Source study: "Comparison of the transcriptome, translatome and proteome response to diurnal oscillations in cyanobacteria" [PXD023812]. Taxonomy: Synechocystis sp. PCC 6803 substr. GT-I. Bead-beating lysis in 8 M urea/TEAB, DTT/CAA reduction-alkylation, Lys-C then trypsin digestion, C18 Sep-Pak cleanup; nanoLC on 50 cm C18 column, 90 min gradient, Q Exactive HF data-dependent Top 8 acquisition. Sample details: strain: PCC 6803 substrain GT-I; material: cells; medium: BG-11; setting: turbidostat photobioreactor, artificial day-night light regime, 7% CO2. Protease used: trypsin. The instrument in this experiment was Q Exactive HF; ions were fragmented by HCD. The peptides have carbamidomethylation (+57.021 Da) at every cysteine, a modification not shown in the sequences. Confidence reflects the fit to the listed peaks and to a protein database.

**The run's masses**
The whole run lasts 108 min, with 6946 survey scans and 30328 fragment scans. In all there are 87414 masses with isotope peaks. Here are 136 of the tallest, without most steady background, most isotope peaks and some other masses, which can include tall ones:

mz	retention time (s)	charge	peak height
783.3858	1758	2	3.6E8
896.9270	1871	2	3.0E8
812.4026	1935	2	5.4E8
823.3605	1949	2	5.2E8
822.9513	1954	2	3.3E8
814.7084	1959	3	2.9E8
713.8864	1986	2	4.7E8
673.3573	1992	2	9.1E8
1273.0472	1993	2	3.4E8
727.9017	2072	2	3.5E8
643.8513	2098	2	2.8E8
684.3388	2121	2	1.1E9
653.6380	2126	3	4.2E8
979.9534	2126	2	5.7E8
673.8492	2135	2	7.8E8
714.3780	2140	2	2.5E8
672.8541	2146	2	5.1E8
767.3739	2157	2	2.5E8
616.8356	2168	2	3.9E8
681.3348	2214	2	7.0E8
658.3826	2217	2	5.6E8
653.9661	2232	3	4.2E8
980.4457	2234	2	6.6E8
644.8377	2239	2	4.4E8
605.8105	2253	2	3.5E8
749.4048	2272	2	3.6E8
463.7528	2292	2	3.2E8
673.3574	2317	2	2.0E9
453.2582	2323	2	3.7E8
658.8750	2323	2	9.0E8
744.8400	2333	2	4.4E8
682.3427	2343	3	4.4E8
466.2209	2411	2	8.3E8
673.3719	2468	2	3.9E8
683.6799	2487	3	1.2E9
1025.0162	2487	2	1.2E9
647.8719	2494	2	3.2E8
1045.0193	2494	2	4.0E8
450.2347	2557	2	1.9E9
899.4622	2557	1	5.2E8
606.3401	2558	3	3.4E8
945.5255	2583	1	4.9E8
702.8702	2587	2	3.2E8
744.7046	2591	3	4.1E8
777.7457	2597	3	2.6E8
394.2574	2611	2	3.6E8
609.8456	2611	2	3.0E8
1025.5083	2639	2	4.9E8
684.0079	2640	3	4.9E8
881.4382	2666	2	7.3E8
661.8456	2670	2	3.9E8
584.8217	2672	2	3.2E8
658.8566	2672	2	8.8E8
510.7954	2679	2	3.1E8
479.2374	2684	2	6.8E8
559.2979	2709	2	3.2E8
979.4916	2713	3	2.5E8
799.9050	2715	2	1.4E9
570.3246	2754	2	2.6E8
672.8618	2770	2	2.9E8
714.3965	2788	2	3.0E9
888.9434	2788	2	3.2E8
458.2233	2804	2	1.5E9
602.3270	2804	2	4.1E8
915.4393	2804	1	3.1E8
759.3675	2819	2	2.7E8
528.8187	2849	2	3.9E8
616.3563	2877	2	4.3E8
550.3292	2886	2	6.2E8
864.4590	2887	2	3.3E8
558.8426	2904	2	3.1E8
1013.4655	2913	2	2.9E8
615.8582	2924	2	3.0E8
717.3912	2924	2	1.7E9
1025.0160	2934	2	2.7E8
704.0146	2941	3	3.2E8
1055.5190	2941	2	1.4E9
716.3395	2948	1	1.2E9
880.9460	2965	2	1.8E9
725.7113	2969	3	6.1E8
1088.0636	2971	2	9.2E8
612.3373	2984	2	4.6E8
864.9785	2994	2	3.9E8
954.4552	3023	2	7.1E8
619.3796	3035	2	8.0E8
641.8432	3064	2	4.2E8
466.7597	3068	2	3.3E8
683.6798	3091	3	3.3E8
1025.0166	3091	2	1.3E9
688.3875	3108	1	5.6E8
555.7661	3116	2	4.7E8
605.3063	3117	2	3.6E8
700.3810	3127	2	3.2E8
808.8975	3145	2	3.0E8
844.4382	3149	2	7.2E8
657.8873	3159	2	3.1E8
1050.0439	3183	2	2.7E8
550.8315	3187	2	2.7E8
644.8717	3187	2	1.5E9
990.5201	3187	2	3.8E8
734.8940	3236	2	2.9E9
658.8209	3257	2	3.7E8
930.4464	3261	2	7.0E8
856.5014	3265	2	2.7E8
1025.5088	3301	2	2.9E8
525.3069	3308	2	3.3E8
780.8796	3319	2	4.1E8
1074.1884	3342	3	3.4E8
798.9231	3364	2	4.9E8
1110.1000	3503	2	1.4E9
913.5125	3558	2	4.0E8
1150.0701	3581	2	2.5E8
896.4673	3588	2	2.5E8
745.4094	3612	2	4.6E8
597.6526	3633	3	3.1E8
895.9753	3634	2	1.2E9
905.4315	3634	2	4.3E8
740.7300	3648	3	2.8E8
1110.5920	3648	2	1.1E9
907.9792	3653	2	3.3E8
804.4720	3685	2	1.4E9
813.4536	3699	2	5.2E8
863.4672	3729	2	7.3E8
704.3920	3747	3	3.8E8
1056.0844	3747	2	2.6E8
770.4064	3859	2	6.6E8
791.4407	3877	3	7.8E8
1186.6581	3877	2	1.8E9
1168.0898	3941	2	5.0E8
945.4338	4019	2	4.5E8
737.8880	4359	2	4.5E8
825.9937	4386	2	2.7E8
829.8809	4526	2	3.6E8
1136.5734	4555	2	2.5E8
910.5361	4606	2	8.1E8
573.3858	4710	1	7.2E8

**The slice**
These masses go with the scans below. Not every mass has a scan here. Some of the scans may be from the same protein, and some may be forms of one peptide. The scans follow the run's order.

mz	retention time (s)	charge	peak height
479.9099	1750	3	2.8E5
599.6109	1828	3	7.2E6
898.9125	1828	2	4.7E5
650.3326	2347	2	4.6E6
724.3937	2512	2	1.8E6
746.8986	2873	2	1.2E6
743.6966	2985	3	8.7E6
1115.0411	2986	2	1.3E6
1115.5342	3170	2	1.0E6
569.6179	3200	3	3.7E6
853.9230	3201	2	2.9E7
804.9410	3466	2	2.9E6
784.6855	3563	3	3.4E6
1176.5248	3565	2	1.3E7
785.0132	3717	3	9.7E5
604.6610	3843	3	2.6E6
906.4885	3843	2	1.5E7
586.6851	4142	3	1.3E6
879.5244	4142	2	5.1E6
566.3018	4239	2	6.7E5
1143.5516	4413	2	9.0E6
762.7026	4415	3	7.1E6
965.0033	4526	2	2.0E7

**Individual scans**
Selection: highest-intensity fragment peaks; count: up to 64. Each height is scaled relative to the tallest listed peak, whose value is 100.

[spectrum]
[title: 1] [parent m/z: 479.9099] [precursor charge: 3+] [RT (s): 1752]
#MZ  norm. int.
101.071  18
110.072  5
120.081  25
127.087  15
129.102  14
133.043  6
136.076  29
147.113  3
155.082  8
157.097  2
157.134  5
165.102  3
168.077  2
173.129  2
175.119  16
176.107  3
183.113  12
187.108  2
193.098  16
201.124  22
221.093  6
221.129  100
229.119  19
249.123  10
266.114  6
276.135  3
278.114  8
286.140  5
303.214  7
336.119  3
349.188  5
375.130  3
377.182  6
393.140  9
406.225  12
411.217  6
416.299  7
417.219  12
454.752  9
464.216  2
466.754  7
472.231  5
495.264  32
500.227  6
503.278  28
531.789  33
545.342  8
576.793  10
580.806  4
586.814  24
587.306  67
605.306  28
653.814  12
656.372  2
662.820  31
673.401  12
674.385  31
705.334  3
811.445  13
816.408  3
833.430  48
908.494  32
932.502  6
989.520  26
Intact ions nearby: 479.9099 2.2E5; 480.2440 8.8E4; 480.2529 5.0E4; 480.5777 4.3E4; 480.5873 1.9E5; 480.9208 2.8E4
Best candidate: LDGYGVCQELRK
Estimated probability: 0.99
Peak annotations:
y6	833.430
y8(2+)	495.264
y11(2+)	662.820
Imm-Y	136.076
y10(2+)	605.306
y8	989.520
a2	201.124
b2	229.119
Imm-Q	101.071
y1-H2O	129.102
y11-H2O(2+)	653.814
y5	673.401
y6(2+)	417.219
y9(2+)	576.793
DGYG internal	393.140
GYG internal	278.114
y4	545.342
y7(2+)	466.754
y3	416.299
y2	303.214
y7	932.502
Imm-C(cam)	133.043
b3	286.140
y1	147.113
DGY internal	336.119
y6-NH3	816.408
y5-NH3	656.372
Another precursor seems to contribute: TFQGPPHGITVER, 3+, precursor 480.25. Ions: y1 175.119, b2 249.123, b3 377.182, y6 674.385, y7 811.445, y8 908.494

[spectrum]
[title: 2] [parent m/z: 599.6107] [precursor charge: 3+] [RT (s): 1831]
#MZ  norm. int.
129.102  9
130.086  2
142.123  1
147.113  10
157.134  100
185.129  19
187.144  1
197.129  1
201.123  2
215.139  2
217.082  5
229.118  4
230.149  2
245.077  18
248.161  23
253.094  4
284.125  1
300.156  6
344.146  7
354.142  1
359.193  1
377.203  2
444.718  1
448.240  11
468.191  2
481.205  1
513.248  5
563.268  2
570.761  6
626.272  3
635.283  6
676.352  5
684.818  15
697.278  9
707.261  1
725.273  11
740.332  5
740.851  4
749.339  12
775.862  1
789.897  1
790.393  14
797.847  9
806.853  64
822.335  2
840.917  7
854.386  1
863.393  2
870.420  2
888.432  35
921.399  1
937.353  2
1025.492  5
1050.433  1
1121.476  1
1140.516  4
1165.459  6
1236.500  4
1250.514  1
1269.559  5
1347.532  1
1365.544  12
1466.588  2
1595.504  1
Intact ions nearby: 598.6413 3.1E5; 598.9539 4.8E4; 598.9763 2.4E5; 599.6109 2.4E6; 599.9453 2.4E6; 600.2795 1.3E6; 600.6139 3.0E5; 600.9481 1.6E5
Best candidate: AIDEVEDHPDLDAETK
Estimated probability: 0.99
Peak annotations:
a2	157.134
y14(2+)	806.853
y8	888.432
y2	248.161
b2	185.129
DE internal	245.077
y12(2+)	684.818
y13(2+)	749.339
y4	448.240
y1	147.113
y14-H2O(2+)	797.847
y1-H2O	129.102
DEV internal	344.146
b3	300.156
y10(2+)	570.761
y11(2+)	635.283
y9(2+)	513.248
y6	676.352
y11	1269.559
DE-CO internal	217.082
y9	1025.492
y13-H2O(2+)	740.332
ID internal	229.118
y10	1140.516
DH internal	253.094
y11-H2O(2+)	626.272
y2-H2O	230.149
y8-H2O	870.420
y1-NH3	130.086
y3	377.203
ID-CO internal	201.123
y15(2+)	863.393
y5	563.268
y15-H2O(2+)	854.386
y8(2+)	444.718
b10	1121.476
VEDH internal	481.205
y3-H2O	359.193

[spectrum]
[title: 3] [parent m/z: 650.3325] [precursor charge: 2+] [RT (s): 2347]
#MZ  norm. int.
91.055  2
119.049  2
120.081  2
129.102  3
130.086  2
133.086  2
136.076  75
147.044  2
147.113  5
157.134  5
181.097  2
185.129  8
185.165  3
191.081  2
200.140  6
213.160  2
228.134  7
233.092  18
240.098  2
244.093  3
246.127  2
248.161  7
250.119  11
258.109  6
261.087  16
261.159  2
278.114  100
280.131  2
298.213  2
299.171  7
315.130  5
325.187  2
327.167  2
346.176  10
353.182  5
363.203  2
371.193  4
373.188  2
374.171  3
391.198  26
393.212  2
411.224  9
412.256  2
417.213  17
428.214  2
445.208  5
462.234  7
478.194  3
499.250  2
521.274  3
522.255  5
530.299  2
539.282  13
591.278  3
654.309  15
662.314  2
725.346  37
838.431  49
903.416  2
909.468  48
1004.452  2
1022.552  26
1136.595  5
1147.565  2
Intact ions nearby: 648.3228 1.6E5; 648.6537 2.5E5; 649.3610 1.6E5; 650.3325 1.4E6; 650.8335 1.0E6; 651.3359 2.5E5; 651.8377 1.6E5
Best candidate: YNLALADQYTK
Estimated probability: 0.99
Peak annotations:
b2	278.114
Imm-Y	136.076
y7	838.431
y8	909.468
y6	725.346
b3	391.198
y9	1022.552
b2-NH3	261.087
y5	654.309
y4	539.282
a2	250.119
y3	411.224
LA internal	185.129
NLA internal	299.171
y2	248.161
NL internal	228.134
b4	462.234
NL-CO internal	200.140
y1	147.113
y4-NH3	522.255
ADQ internal	315.130
b4-NH3	445.208
LA-CO internal	157.134
y10	1136.595
ALAD internal	371.193
y1-H2O	129.102
DQ internal	244.093
b3-NH3	374.171
y4-H2O	521.274
ADQY internal	478.194
LADQ internal	428.214
y1-NH3	130.086
NLAL internal	412.256
b3-H2O	373.188
a3	363.203
LAL internal	298.213
y3-H2O	393.212

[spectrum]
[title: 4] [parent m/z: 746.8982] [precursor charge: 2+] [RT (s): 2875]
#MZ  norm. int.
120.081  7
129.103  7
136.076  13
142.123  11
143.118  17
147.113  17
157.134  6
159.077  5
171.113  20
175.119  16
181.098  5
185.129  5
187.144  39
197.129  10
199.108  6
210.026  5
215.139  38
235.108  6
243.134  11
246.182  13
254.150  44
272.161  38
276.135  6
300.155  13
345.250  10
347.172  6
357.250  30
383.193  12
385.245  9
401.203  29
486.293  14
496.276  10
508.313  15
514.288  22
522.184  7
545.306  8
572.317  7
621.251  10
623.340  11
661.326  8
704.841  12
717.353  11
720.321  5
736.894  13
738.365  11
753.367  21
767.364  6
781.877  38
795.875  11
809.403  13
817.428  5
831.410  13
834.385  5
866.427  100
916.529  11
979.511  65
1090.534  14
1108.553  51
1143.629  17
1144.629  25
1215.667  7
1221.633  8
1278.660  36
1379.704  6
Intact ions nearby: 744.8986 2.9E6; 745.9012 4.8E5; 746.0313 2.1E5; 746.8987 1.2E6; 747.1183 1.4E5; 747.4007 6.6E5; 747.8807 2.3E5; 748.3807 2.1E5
Best candidate: ITGLELGADDYVVK
Estimated probability: 0.99
Peak annotations:
y8	866.427
y9	979.511
y10	1108.553
b3-H2O	254.150
a2	187.144
b3	272.161
b2	215.139
y12	1278.660
a4	357.250
TGLE internal	401.203
b5	514.288
GL internal	171.113
y1	147.113
GL-CO internal	143.118
y4	508.313
a5	486.293
y10-H2O	1090.534
GLE internal	300.155
y7	809.403
y2	246.182
Imm-Y	136.076
y6	738.365
y5	623.340
LE internal	243.134
b5-H2O	496.276
b2-H2O	197.129
y3	345.250
b4	385.245
y11	1221.633
y1-H2O	129.103
y13	1379.704
TG internal	159.077

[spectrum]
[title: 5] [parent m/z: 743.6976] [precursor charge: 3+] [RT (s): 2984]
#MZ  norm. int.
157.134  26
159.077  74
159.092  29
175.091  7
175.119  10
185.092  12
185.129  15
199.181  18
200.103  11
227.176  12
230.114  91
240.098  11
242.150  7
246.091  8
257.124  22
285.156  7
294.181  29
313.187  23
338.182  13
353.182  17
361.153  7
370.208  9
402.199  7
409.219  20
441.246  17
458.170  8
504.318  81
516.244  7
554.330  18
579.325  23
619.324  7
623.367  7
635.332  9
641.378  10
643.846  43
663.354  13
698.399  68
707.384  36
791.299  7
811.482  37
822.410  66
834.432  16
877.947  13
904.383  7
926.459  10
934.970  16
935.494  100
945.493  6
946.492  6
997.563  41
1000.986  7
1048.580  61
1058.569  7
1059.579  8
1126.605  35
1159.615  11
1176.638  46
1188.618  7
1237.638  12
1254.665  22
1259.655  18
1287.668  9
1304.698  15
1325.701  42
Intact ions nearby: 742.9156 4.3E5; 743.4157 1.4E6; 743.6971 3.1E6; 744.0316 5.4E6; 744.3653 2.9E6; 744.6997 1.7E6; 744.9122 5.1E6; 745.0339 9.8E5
Best candidate: TGAMNSGDGIAQEWIGHPIFK
Estimated probability: 0.99
Peak annotations:
b3	230.114
y4	504.318
b2	159.077
y6	698.399
y11	1325.701
y8	997.563
y7	811.482
y9	1126.605
Imm-W	159.092
y2	294.181
IA-CO internal	157.134
IAQ internal	313.187
y10	1254.665
y17(2+)	934.970
y15(2+)	834.432
IA internal	185.129
y16(2+)	877.947
y11(2+)	663.354
y10-NH3	1237.638
AQ internal	200.103
y17-NH3(2+)	926.459
y5	641.378
GIAQ internal	370.208
b5-NH3	458.170
MN internal	246.091
b9	791.299
b10	904.383
GIA internal	242.150
y10-NH3(2+)	619.324
b4	361.153

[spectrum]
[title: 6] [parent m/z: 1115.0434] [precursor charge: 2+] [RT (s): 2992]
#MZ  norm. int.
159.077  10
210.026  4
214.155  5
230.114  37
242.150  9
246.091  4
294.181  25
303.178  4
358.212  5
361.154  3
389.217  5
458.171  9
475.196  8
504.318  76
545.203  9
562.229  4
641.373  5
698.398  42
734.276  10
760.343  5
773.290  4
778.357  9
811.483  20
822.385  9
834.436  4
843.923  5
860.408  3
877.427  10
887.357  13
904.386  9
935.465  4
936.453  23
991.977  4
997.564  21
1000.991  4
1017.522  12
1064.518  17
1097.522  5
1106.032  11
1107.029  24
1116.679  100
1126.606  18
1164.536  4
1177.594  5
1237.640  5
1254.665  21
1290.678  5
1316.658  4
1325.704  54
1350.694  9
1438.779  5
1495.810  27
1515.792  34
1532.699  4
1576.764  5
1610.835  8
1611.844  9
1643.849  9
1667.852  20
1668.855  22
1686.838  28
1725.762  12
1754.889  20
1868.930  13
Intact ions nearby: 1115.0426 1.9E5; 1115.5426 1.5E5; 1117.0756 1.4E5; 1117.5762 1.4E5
Same neutral mass as scan 5, in a different charge state and at about the same time. Shared peaks include scan 5's y5, y6, y7, y8, y9, y10, y11 and y15(2+).
Best candidate: TGAMNSGDGIAQEWIGHPIFK
Estimated probability: 0.99
Peak annotations:
y4	504.318
y11	1325.704
y6	698.398
b3	230.114
y13	1495.810
y2	294.181
y15+i	1668.855
y10	1254.665
y8	997.564
y15	1667.852
y16	1754.889
y7	811.483
y9	1126.606
y20(2+)	1064.518
y17	1868.930
b10-NH3	887.357
b17	1725.762
p-H2O(2+)	1106.032
b8	734.276
b2	159.077
b10	904.386
y14+i	1611.844
b6-NH3	545.203
GIA internal	242.150
b5-NH3	458.171
y14	1610.835
b5	475.196
y10-NH3	1237.640
PIF internal	358.212
y12	1438.779
y5	641.373
y18-NH3(2+)	991.977
y15(2+)	834.436
b6	562.229
b9-H2O	773.290
MN internal	246.091
b4	361.154

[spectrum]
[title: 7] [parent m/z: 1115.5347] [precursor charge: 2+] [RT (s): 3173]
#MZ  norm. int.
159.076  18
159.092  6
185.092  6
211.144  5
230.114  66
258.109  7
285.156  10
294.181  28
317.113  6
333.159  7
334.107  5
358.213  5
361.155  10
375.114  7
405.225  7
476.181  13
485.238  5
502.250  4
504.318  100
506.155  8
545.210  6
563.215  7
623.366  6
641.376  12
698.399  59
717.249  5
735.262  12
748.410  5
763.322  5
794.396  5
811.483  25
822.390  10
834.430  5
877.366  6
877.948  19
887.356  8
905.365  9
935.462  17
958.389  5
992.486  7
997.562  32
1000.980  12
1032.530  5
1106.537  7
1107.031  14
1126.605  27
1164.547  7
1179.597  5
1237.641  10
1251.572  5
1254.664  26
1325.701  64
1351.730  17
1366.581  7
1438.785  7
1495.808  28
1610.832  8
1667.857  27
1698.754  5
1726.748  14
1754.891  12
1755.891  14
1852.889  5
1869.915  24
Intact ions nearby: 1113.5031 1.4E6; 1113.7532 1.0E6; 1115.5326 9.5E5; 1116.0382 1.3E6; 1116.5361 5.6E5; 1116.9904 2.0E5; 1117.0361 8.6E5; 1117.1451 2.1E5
Relative to scan 6, the neutral mass is about 0.98 Da heavier. Shared peaks include scan 6's y10, y11, y12, y13, y14, y15, y15(2+) and y16. Moved by the same mass: that scan's b5 to 476.181, b6 to 563.215, b8 to 735.262, b10 to 905.365, b17 to 1726.748.
Best candidate: TGAMN(+0.98)SGDGIAQEWIGHPIFK
Estimated probability: 0.99
Peak annotations:
y4	504.318
b3	230.114
y11	1325.701
y6	698.399
y8	997.562
y13	1495.808
y2	294.181
y9	1126.605
y15	1667.857
y10	1254.664
y7	811.483
y17	1869.915
y16(2+)	877.948
b2	159.076
y17(2+)	935.462
y16+i	1755.891
b17	1726.748
p-NH3(2+)	1107.031
b5	476.181
y18(2+)	1000.980
b8	735.262
y16	1754.891
y5	641.376
y10-NH3	1237.641
b4	361.155
b10	905.365
b10-H2O	887.356
y14	1610.832
b6	563.215
IGHP internal	405.225
p-H2O(2+)	1106.537
QE internal	258.109
N(+0.98)SGD internal	375.114
y12	1438.785
a4	333.159
Imm-W	159.092
PI internal	211.144
y15(2+)	834.430
PIF internal	358.213
y17-NH3	1852.889
b8-H2O	717.249
MN(+0.98)S internal	334.107
a17	1698.754
y13(2+)	748.410
b11-H2O	958.389

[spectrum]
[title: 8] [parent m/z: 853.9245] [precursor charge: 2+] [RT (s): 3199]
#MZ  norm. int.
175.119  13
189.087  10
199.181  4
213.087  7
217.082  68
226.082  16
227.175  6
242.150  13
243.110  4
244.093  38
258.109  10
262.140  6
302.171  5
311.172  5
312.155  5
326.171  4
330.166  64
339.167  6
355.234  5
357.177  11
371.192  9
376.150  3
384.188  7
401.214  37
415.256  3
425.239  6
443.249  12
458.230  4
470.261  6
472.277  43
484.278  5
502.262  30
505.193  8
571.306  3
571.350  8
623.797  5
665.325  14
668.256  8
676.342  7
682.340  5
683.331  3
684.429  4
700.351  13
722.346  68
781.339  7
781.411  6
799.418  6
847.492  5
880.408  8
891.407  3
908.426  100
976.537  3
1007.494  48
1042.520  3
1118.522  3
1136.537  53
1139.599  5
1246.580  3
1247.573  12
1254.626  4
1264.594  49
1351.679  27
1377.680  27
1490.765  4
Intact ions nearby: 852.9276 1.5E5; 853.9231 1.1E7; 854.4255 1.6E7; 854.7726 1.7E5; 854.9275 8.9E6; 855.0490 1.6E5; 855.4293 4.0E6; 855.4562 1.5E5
Best candidate: SEILQEVWGYTPER
Estimated probability: 0.99
Peak annotations:
y7	908.426
b2	217.082
y6	722.346
b3	330.166
y9	1136.537
y10	1264.594
y8	1007.494
y3	401.214
y4	502.262
y11	1377.680
y5	665.325
b6	700.351
y1	175.119
LQ internal	242.150
y10-NH3	1247.573
b4	443.249
QEV internal	357.177
a2	189.087
QE internal	258.109
LQE internal	371.192
y3-NH3	384.188
b4-H2O	425.239
b7	799.418
QEV-H2O internal	339.167
LQEV internal	470.261
IL internal	227.175
b7-H2O	781.411
ILQ internal	355.234
b3-H2O	312.155
a3	302.171
b6-H2O	682.340
y10-H2O(2+)	623.797
EILQ internal	484.278
IL-CO internal	199.181
y12	1490.765
y10-H2O	1246.580
b9	1042.520
b5	571.306
y9-H2O	1118.522
y7-NH3	891.407
a4	415.256
b6-NH3	683.331

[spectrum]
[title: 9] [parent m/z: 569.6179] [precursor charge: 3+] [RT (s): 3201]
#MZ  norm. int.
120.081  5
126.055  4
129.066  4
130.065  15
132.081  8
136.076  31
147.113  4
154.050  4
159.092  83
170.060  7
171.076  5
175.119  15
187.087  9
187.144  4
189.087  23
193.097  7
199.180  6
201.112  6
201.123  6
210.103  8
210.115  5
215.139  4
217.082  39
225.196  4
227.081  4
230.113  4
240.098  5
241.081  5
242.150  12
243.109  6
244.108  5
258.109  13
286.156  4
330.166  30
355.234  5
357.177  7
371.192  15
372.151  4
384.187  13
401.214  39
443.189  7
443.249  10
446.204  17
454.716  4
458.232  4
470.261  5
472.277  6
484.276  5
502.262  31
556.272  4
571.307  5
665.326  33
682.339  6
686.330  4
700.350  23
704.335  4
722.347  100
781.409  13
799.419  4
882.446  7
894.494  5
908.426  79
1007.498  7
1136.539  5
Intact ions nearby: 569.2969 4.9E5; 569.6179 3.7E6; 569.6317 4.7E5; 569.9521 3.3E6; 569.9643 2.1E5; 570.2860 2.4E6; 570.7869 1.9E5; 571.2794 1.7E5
Same neutral mass as scan 8, in a different charge state and at about the same time. Recurring here: scan 8's y1, y3, y4, y5, y6, y7, y8 and y9.
Best candidate: SEILQEVWGYTPER
Estimated probability: 0.99
Peak annotations:
y6	722.347
Imm-W	159.092
y7	908.426
b2	217.082
y3	401.214
y5	665.326
y4	502.262
Imm-Y	136.076
b3	330.166
a2	189.087
b6	700.350
y7-NH3(2+)	446.204
LQE internal	371.192
y1	175.119
b7-H2O	781.409
y3-NH3	384.187
QE internal	258.109
LQ internal	242.150
b4	443.249
y8	1007.498
QEV internal	357.177
y3(2+)	201.112
b6-H2O	682.339
QE-H2O internal	240.098
ILQ internal	355.234
WG internal	244.108
b5	571.307
y9	1136.539
EILQ internal	484.276
LQEV internal	470.261
VW internal	286.156
y6-H2O	704.335
QE-CO internal	230.113
b7	799.419
y7(2+)	454.716

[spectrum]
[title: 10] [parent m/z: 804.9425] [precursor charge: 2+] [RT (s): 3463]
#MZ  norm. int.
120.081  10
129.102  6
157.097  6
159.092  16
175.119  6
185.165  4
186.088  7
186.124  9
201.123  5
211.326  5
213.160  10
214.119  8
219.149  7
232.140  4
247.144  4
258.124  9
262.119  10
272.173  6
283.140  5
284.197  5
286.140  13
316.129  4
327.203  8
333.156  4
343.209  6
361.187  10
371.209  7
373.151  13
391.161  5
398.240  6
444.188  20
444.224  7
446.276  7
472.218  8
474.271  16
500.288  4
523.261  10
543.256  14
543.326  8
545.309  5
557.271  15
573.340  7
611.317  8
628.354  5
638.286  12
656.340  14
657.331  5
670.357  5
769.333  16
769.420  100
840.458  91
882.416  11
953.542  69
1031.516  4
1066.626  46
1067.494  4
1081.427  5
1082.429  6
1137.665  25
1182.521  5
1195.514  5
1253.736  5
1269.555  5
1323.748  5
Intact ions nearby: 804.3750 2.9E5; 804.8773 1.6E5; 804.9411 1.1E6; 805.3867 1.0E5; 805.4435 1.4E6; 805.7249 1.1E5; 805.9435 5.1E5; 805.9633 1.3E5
Best candidate: VGEWALLAPESIAPR
Estimated probability: 0.99
Peak annotations:
b7	769.420
b8	840.458
y9	953.542
y10	1066.626
y11	1137.665
GEWA internal	444.188
Imm-W	159.092
b5	543.256
b6	656.340
b3	286.140
GEW internal	373.151
WA internal	258.124
y5	543.326
b4	472.218
WAL internal	371.209
a4	444.224
b2	157.097
y1	175.119
a2	129.102
y2	272.173
y3	343.209
SI internal	201.123
y12	1323.748
EW internal	316.129

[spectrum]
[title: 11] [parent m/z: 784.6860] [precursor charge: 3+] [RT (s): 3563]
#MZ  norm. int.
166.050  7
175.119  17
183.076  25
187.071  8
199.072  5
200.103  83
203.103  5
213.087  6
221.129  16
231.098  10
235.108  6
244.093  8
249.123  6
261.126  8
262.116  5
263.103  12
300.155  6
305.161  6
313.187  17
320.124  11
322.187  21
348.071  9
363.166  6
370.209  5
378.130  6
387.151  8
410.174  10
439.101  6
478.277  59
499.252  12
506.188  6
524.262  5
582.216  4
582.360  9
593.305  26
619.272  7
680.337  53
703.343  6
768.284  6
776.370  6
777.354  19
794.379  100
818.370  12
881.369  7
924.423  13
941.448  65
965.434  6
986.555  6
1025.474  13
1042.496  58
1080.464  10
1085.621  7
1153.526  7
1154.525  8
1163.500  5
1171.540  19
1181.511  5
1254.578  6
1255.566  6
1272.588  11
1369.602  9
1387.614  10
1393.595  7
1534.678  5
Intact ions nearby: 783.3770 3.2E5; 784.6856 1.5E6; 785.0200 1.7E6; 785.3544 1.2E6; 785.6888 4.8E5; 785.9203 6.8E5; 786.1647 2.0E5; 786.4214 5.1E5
Best candidate: AQLGEGFDFDTETFNSDGVFR
Estimated probability: 0.99
Peak annotations:
y7	794.379
b2	200.103
y8	941.448
y4	478.277
y9	1042.496
y6	680.337
y5	593.305
b2-NH3	183.076
y2	322.187
y10	1171.540
y7-NH3	777.354
y1	175.119
b3	313.187
TF-CO internal	221.129
y8-NH3	924.423
y9-NH3	1025.474
FD internal	263.103
b5	499.252
b8	818.370
y11	1272.588
GFD internal	320.124
FDF internal	410.174
b10	1080.464
TE internal	231.098
y12	1387.614
y12-H2O	1369.602
GE internal	187.071
GEG internal	244.093
y10-H2O+i	1154.525
b13-H2O	1393.595
y10-H2O	1153.526
LGE internal	300.155
y7-H2O	776.370
y2-NH3	305.161
b7	703.343
y11-H2O	1254.578
b9	965.434
TFN internal	363.166
TE-H2O internal	213.087
y11-NH3	1255.566
FD-CO internal	235.108
DFD internal	378.130
TF internal	249.123
b11-H2O	1163.500
b4	370.209
TE-CO internal	203.103
b11	1181.511
y13	1534.678

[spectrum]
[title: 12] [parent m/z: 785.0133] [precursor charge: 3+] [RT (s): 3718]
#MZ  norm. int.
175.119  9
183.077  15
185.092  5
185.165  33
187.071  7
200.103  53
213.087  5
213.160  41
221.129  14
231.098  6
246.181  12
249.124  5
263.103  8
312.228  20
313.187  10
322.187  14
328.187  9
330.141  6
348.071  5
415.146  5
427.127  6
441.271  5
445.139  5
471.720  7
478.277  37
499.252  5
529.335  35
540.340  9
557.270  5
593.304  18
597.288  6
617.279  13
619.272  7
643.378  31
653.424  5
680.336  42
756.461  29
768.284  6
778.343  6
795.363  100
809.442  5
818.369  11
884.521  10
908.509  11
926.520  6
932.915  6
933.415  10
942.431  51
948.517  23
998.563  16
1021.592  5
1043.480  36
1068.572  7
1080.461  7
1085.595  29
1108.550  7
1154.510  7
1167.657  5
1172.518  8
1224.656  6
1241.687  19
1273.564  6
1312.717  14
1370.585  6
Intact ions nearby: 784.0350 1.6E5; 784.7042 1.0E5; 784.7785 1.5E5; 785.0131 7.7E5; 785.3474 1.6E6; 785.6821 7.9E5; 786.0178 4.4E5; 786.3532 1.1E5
Against scan 11, this peptide measures about 0.98 Da heavier. Recurring here: scan 11's b5, b8, b10, y1, y2, y4, y5 and y6. Shifted by that mass: scan 11's y7 to 795.363, y8 to 942.431, y9 to 1043.480, y10 to 1172.518, y11 to 1273.564.
Best candidate: AQLGEGFDFDTETFN(+0.98)SDGVFR
Estimated probability: 0.99
Peak annotations:
y7	795.363
b2	200.103
y8	942.431
y6	680.336
y4	478.277
y9	1043.480
y5	593.304
b2-NH3	183.077
TF-CO internal	221.129
y2	322.187
b8	818.369
b3	313.187
y1	175.119
FD internal	263.103
y10	1172.518
b10	1080.461
y10-H2O	1154.510
y8(2+)	471.720
GE internal	187.071
TE internal	231.098
y12-H2O	1370.585
y11	1273.564
y7-NH3	778.343
TF internal	249.124
TE-H2O internal	213.087
b5	499.252

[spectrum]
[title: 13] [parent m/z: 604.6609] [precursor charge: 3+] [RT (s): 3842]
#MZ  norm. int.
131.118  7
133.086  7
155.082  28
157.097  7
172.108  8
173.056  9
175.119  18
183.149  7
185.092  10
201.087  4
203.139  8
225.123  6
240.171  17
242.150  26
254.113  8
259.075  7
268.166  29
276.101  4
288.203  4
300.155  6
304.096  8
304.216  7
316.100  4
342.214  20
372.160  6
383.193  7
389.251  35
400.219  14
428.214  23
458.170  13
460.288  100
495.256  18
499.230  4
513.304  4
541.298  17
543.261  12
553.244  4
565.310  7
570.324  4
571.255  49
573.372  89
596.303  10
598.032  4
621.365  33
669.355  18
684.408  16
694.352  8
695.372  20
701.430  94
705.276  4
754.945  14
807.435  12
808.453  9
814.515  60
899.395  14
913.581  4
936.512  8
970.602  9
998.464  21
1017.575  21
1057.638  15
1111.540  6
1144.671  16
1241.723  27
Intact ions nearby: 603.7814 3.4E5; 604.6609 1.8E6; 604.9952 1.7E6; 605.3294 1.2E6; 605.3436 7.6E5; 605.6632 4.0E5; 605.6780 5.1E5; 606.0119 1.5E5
Best candidate: N(+0.98)GMPGIPSSGVLQIATIR
Estimated probability: 0.98
Peak annotations:
y4	460.288
y6	701.430
y5	573.372
y7	814.515
b6	571.255
y3	389.251
y12(2+)	621.365
PGI internal	268.166
PG internal	155.082
y12	1241.723
LQ internal	242.150
PSSGV internal	428.214
b11	998.464
y6-H2O(2+)	342.214
y1	175.119
PSSGVL internal	541.298
y11	1144.671
y6-NH3	684.408
y10	1057.638
y15(2+)	754.945
b10	899.395
b5	458.170
a6	543.261
PS internal	185.092
b2	173.056
y9	970.602
b3	304.096
GV internal	157.097
b12	1111.540
b6-H2O	553.244
y2	288.203
y8	913.581
a3	276.101

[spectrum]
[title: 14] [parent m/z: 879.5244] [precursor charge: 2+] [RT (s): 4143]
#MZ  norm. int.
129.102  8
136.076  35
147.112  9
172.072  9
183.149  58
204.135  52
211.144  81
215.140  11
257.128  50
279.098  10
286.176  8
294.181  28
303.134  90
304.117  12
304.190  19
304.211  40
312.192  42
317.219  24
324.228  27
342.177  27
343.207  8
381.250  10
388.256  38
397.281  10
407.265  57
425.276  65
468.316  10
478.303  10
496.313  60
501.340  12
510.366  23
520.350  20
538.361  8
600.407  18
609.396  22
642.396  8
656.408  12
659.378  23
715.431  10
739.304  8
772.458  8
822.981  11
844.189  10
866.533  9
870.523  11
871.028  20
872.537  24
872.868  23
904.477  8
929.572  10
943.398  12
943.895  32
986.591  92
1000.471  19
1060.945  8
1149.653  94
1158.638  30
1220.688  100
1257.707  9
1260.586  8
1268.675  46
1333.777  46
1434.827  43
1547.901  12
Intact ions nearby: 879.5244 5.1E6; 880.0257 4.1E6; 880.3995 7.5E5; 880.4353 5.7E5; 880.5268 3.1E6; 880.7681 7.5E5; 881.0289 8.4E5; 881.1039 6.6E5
Best candidate: IPLTLAYGTLDVLALGK
Estimated probability: 0.99
Peak annotations:
y12	1220.688
y11	1149.653
y10	986.591
b2	211.144
b4	425.276
PLTLA internal	496.313
a2	183.149
b4-H2O	407.265
y2	204.135
y13	1333.777
y14	1434.827
PLT internal	312.192
y4	388.256
Imm-Y	136.076
b11	1158.638
PLT-H2O internal	294.181
b3	324.228
y3	317.219
PLTLAY internal	659.378
a5	510.366
b6	609.396
b5-H2O	520.350
p-H2O(2+)+i	871.028
y6	600.407
y5	501.340
y15	1547.901
LT internal	215.140
y16(2+)	822.981
p-H2O(2+)	870.523
y9	929.572
a4	397.281
y7	715.431
b12	1257.707
y1	147.112
TLA internal	286.176
y1-H2O	129.102
b7	772.458
b5	538.361

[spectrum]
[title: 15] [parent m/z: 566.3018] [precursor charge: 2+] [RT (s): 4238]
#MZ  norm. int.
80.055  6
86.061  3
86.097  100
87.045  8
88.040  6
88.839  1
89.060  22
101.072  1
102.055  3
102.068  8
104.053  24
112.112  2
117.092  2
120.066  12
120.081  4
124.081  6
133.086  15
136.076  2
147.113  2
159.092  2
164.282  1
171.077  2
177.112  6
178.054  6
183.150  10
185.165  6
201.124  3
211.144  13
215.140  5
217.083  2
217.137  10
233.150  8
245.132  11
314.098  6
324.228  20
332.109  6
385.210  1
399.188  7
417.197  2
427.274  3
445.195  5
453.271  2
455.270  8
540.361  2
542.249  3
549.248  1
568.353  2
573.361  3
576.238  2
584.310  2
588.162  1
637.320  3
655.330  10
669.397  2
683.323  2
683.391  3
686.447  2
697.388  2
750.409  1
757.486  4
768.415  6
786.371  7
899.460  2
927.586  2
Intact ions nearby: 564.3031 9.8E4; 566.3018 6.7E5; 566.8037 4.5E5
Best candidate: ESDIPIIMLT
Estimated probability: 0.99
Peak annotations:
Imm-L/I	86.097
Imm-M	104.053
IPI internal	324.228
IP internal	211.144
y1	120.066
IM internal	245.132
IM-CO internal	217.137
IP-CO internal	183.150
b6	655.330
y2	233.150
PIIM internal	455.270
b3-H2O	314.098
Imm-D	88.040
b3	332.109
b7	768.415
b4	445.195
y2-H2O	215.140
b6-H2O	637.320
b5	542.249
a1	102.055
a4	417.197
PIIML internal	568.353
y6-H2O	669.397
b2	217.083
b8	899.460
b7-H2O	750.409

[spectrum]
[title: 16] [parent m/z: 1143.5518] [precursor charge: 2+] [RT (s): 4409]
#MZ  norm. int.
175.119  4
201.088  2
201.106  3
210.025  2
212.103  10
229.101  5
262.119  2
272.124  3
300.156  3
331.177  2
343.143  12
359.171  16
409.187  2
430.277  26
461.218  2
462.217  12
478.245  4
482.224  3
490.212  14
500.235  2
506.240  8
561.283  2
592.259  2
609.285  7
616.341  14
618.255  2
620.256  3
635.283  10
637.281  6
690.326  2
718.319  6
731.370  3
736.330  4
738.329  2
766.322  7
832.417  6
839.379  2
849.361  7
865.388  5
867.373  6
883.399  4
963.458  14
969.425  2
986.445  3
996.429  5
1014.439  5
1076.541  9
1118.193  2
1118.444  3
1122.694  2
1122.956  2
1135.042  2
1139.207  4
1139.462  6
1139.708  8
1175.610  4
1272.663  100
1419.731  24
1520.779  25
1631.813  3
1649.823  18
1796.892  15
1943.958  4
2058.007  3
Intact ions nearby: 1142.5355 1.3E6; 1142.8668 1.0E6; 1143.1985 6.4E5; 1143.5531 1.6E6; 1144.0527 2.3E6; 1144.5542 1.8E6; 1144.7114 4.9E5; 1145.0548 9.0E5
Best candidate: MPNFFETFPVIMTDADGVVR
Estimated probability: 0.99
Peak annotations:
y12	1272.663
y4	430.277
y14	1520.779
y13	1419.731
y15	1649.823
PNF internal	359.171
y16	1796.892
y9	963.458
y6	616.341
b4	490.212
a4	462.217
b3	343.143
PNFFE internal	635.283
PN internal	212.103
y10	1076.541
PNFF internal	506.240
b6	766.322
b7-H2O	849.361
a5	609.285
y8	832.417
b7	867.373
b5	637.281
b8-H2O	996.429
b2	229.101
b8	1014.439
y11	1175.610
y17	1943.958
y1	175.119
PNFFET internal	736.330
y18	2058.007
DGV internal	272.124
b5-NH3	620.256
a8	986.445
a2	201.106
y7	731.370
y15-H2O	1631.813
a6	738.329
p-NH3(2+)	1135.042
a7	839.379
NFF internal	409.187
NF internal	262.119

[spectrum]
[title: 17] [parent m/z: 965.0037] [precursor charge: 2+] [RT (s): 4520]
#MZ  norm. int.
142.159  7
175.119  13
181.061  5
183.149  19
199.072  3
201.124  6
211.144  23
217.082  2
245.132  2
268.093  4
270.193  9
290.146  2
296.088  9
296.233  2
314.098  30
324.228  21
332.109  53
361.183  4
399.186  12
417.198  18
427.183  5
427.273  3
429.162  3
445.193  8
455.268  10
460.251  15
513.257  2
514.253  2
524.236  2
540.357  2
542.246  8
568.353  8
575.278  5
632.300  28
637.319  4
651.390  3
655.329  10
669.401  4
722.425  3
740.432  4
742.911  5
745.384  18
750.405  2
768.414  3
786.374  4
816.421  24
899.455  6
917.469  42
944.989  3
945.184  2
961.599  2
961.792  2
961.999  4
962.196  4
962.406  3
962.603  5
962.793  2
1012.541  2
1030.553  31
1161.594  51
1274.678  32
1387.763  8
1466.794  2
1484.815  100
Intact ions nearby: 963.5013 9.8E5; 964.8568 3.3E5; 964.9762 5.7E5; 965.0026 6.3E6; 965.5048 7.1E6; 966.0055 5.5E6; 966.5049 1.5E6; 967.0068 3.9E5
Relative to scan 15, this peptide measures about 797.40 Da heavier. Shared peaks include scan 15's b2, b3, b4, b5, b6, b7 and b8. Shifted by that mass: that scan's y1 to 917.469 (y9 here), y2 to 1030.553 (y10 here).
Best candidate: ESDIPIIMLTALGDVADR
Estimated probability: 0.99
Peak annotations:
y14	1484.815
b3	332.109
y11	1161.594
y9	917.469
y12	1274.678
y10	1030.553
b3-H2O	314.098
y6	632.300
y8	816.421
IP internal	211.144
IPI internal	324.228
IP-CO internal	183.149
y7	745.384
a4	417.198
y4	460.251
y1	175.119
PIIM internal	455.268
b6	655.329
y13	1387.763
b4	445.193
b5	542.246
PIIML internal	568.353
b8	899.455
y5	575.278
y14(2+)	742.911
b4-H2O	427.183
PIIMLT internal	669.401
y3	361.183
b6-H2O	637.319
b7	768.414
b2-H2O	199.072
a5	514.253
b9	1012.541
b2	217.082
y14-H2O	1466.794
b5-H2O	524.236
b7-H2O	750.405
IM internal	245.132
y2	290.146

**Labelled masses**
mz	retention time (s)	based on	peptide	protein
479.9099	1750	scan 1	LDGYGVCQELRK	Probable transcriptional regulator ycf27 (P74314)
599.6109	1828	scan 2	AIDEVEDHPDLDAETK	Sll0513 protein (Q55474)
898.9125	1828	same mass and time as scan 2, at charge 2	AIDEVEDHPDLDAETK	Sll0513 protein (Q55474)
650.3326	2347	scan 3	YNLALADQYTK	Sll0513 protein (Q55474)
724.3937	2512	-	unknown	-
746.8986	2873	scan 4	ITGLELGADDYVVK	Probable transcriptional regulator ycf27 (P74314)
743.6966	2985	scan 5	TGAMNSGDGIAQEWIGHPIFK	psbB
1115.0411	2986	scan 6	TGAMNSGDGIAQEWIGHPIFK	psbB
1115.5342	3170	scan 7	TGAMN(+0.98)SGDGIAQEWIGHPIFK	psbB
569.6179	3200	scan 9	SEILQEVWGYTPER	Probable transcriptional regulator ycf27 (P74314)
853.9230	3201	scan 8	SEILQEVWGYTPER	Probable transcriptional regulator ycf27 (P74314)
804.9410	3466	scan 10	VGEWALLAPESIAPR	Sll0513 protein (Q55474)
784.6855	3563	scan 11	AQLGEGFDFDTETFNSDGVFR	psbB
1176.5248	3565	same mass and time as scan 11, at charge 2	AQLGEGFDFDTETFNSDGVFR	psbB
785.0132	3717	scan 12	AQLGEGFDFDTETFN(+0.98)SDGVFR	psbB
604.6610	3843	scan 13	N(+0.98)GMPGIPSSGVLQIATIR	Probable transcriptional regulator ycf27 (P74314)
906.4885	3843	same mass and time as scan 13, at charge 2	N(+0.98)GMPGIPSSGVLQIATIR	Probable transcriptional regulator ycf27 (P74314)
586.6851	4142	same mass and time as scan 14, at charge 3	IPLTLAYGTLDVLALGK	Sll0513 protein (Q55474)
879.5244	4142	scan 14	IPLTLAYGTLDVLALGK	Sll0513 protein (Q55474)
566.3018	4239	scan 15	ESDIPIIMLT	Probable transcriptional regulator ycf27 (P74314)
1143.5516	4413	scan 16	MPNFFETFPVIMTDADGVVR	psbB
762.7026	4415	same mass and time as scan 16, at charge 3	MPNFFETFPVIMTDADGVVR	psbB
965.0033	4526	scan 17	ESDIPIIMLTALGDVADR	Probable transcriptional regulator ycf27 (P74314)

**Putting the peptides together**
- Scans 1, 4, 8, 9, 13, 15 and 17: 6 peptides of Probable transcriptional regulator ycf27 (slr0947, P74314). These scans cover residues 53-96, 117-134 and 173-186 of its 234 residues.
- Scans 2, 3, 10 and 14: 4 peptides of Sll0513 protein (sll0513, Q55474). These scans cover residues 48-63, 104-118, 220-230 and 243-259 of its 277 residues.
- Scans 5, 6, 7, 11, 12 and 16: 3 peptides of Photosystem II CP47 reaction center protein (psbB, P05429). These scans cover residues 327-347, 359-378 and 424-444 of its 507 residues.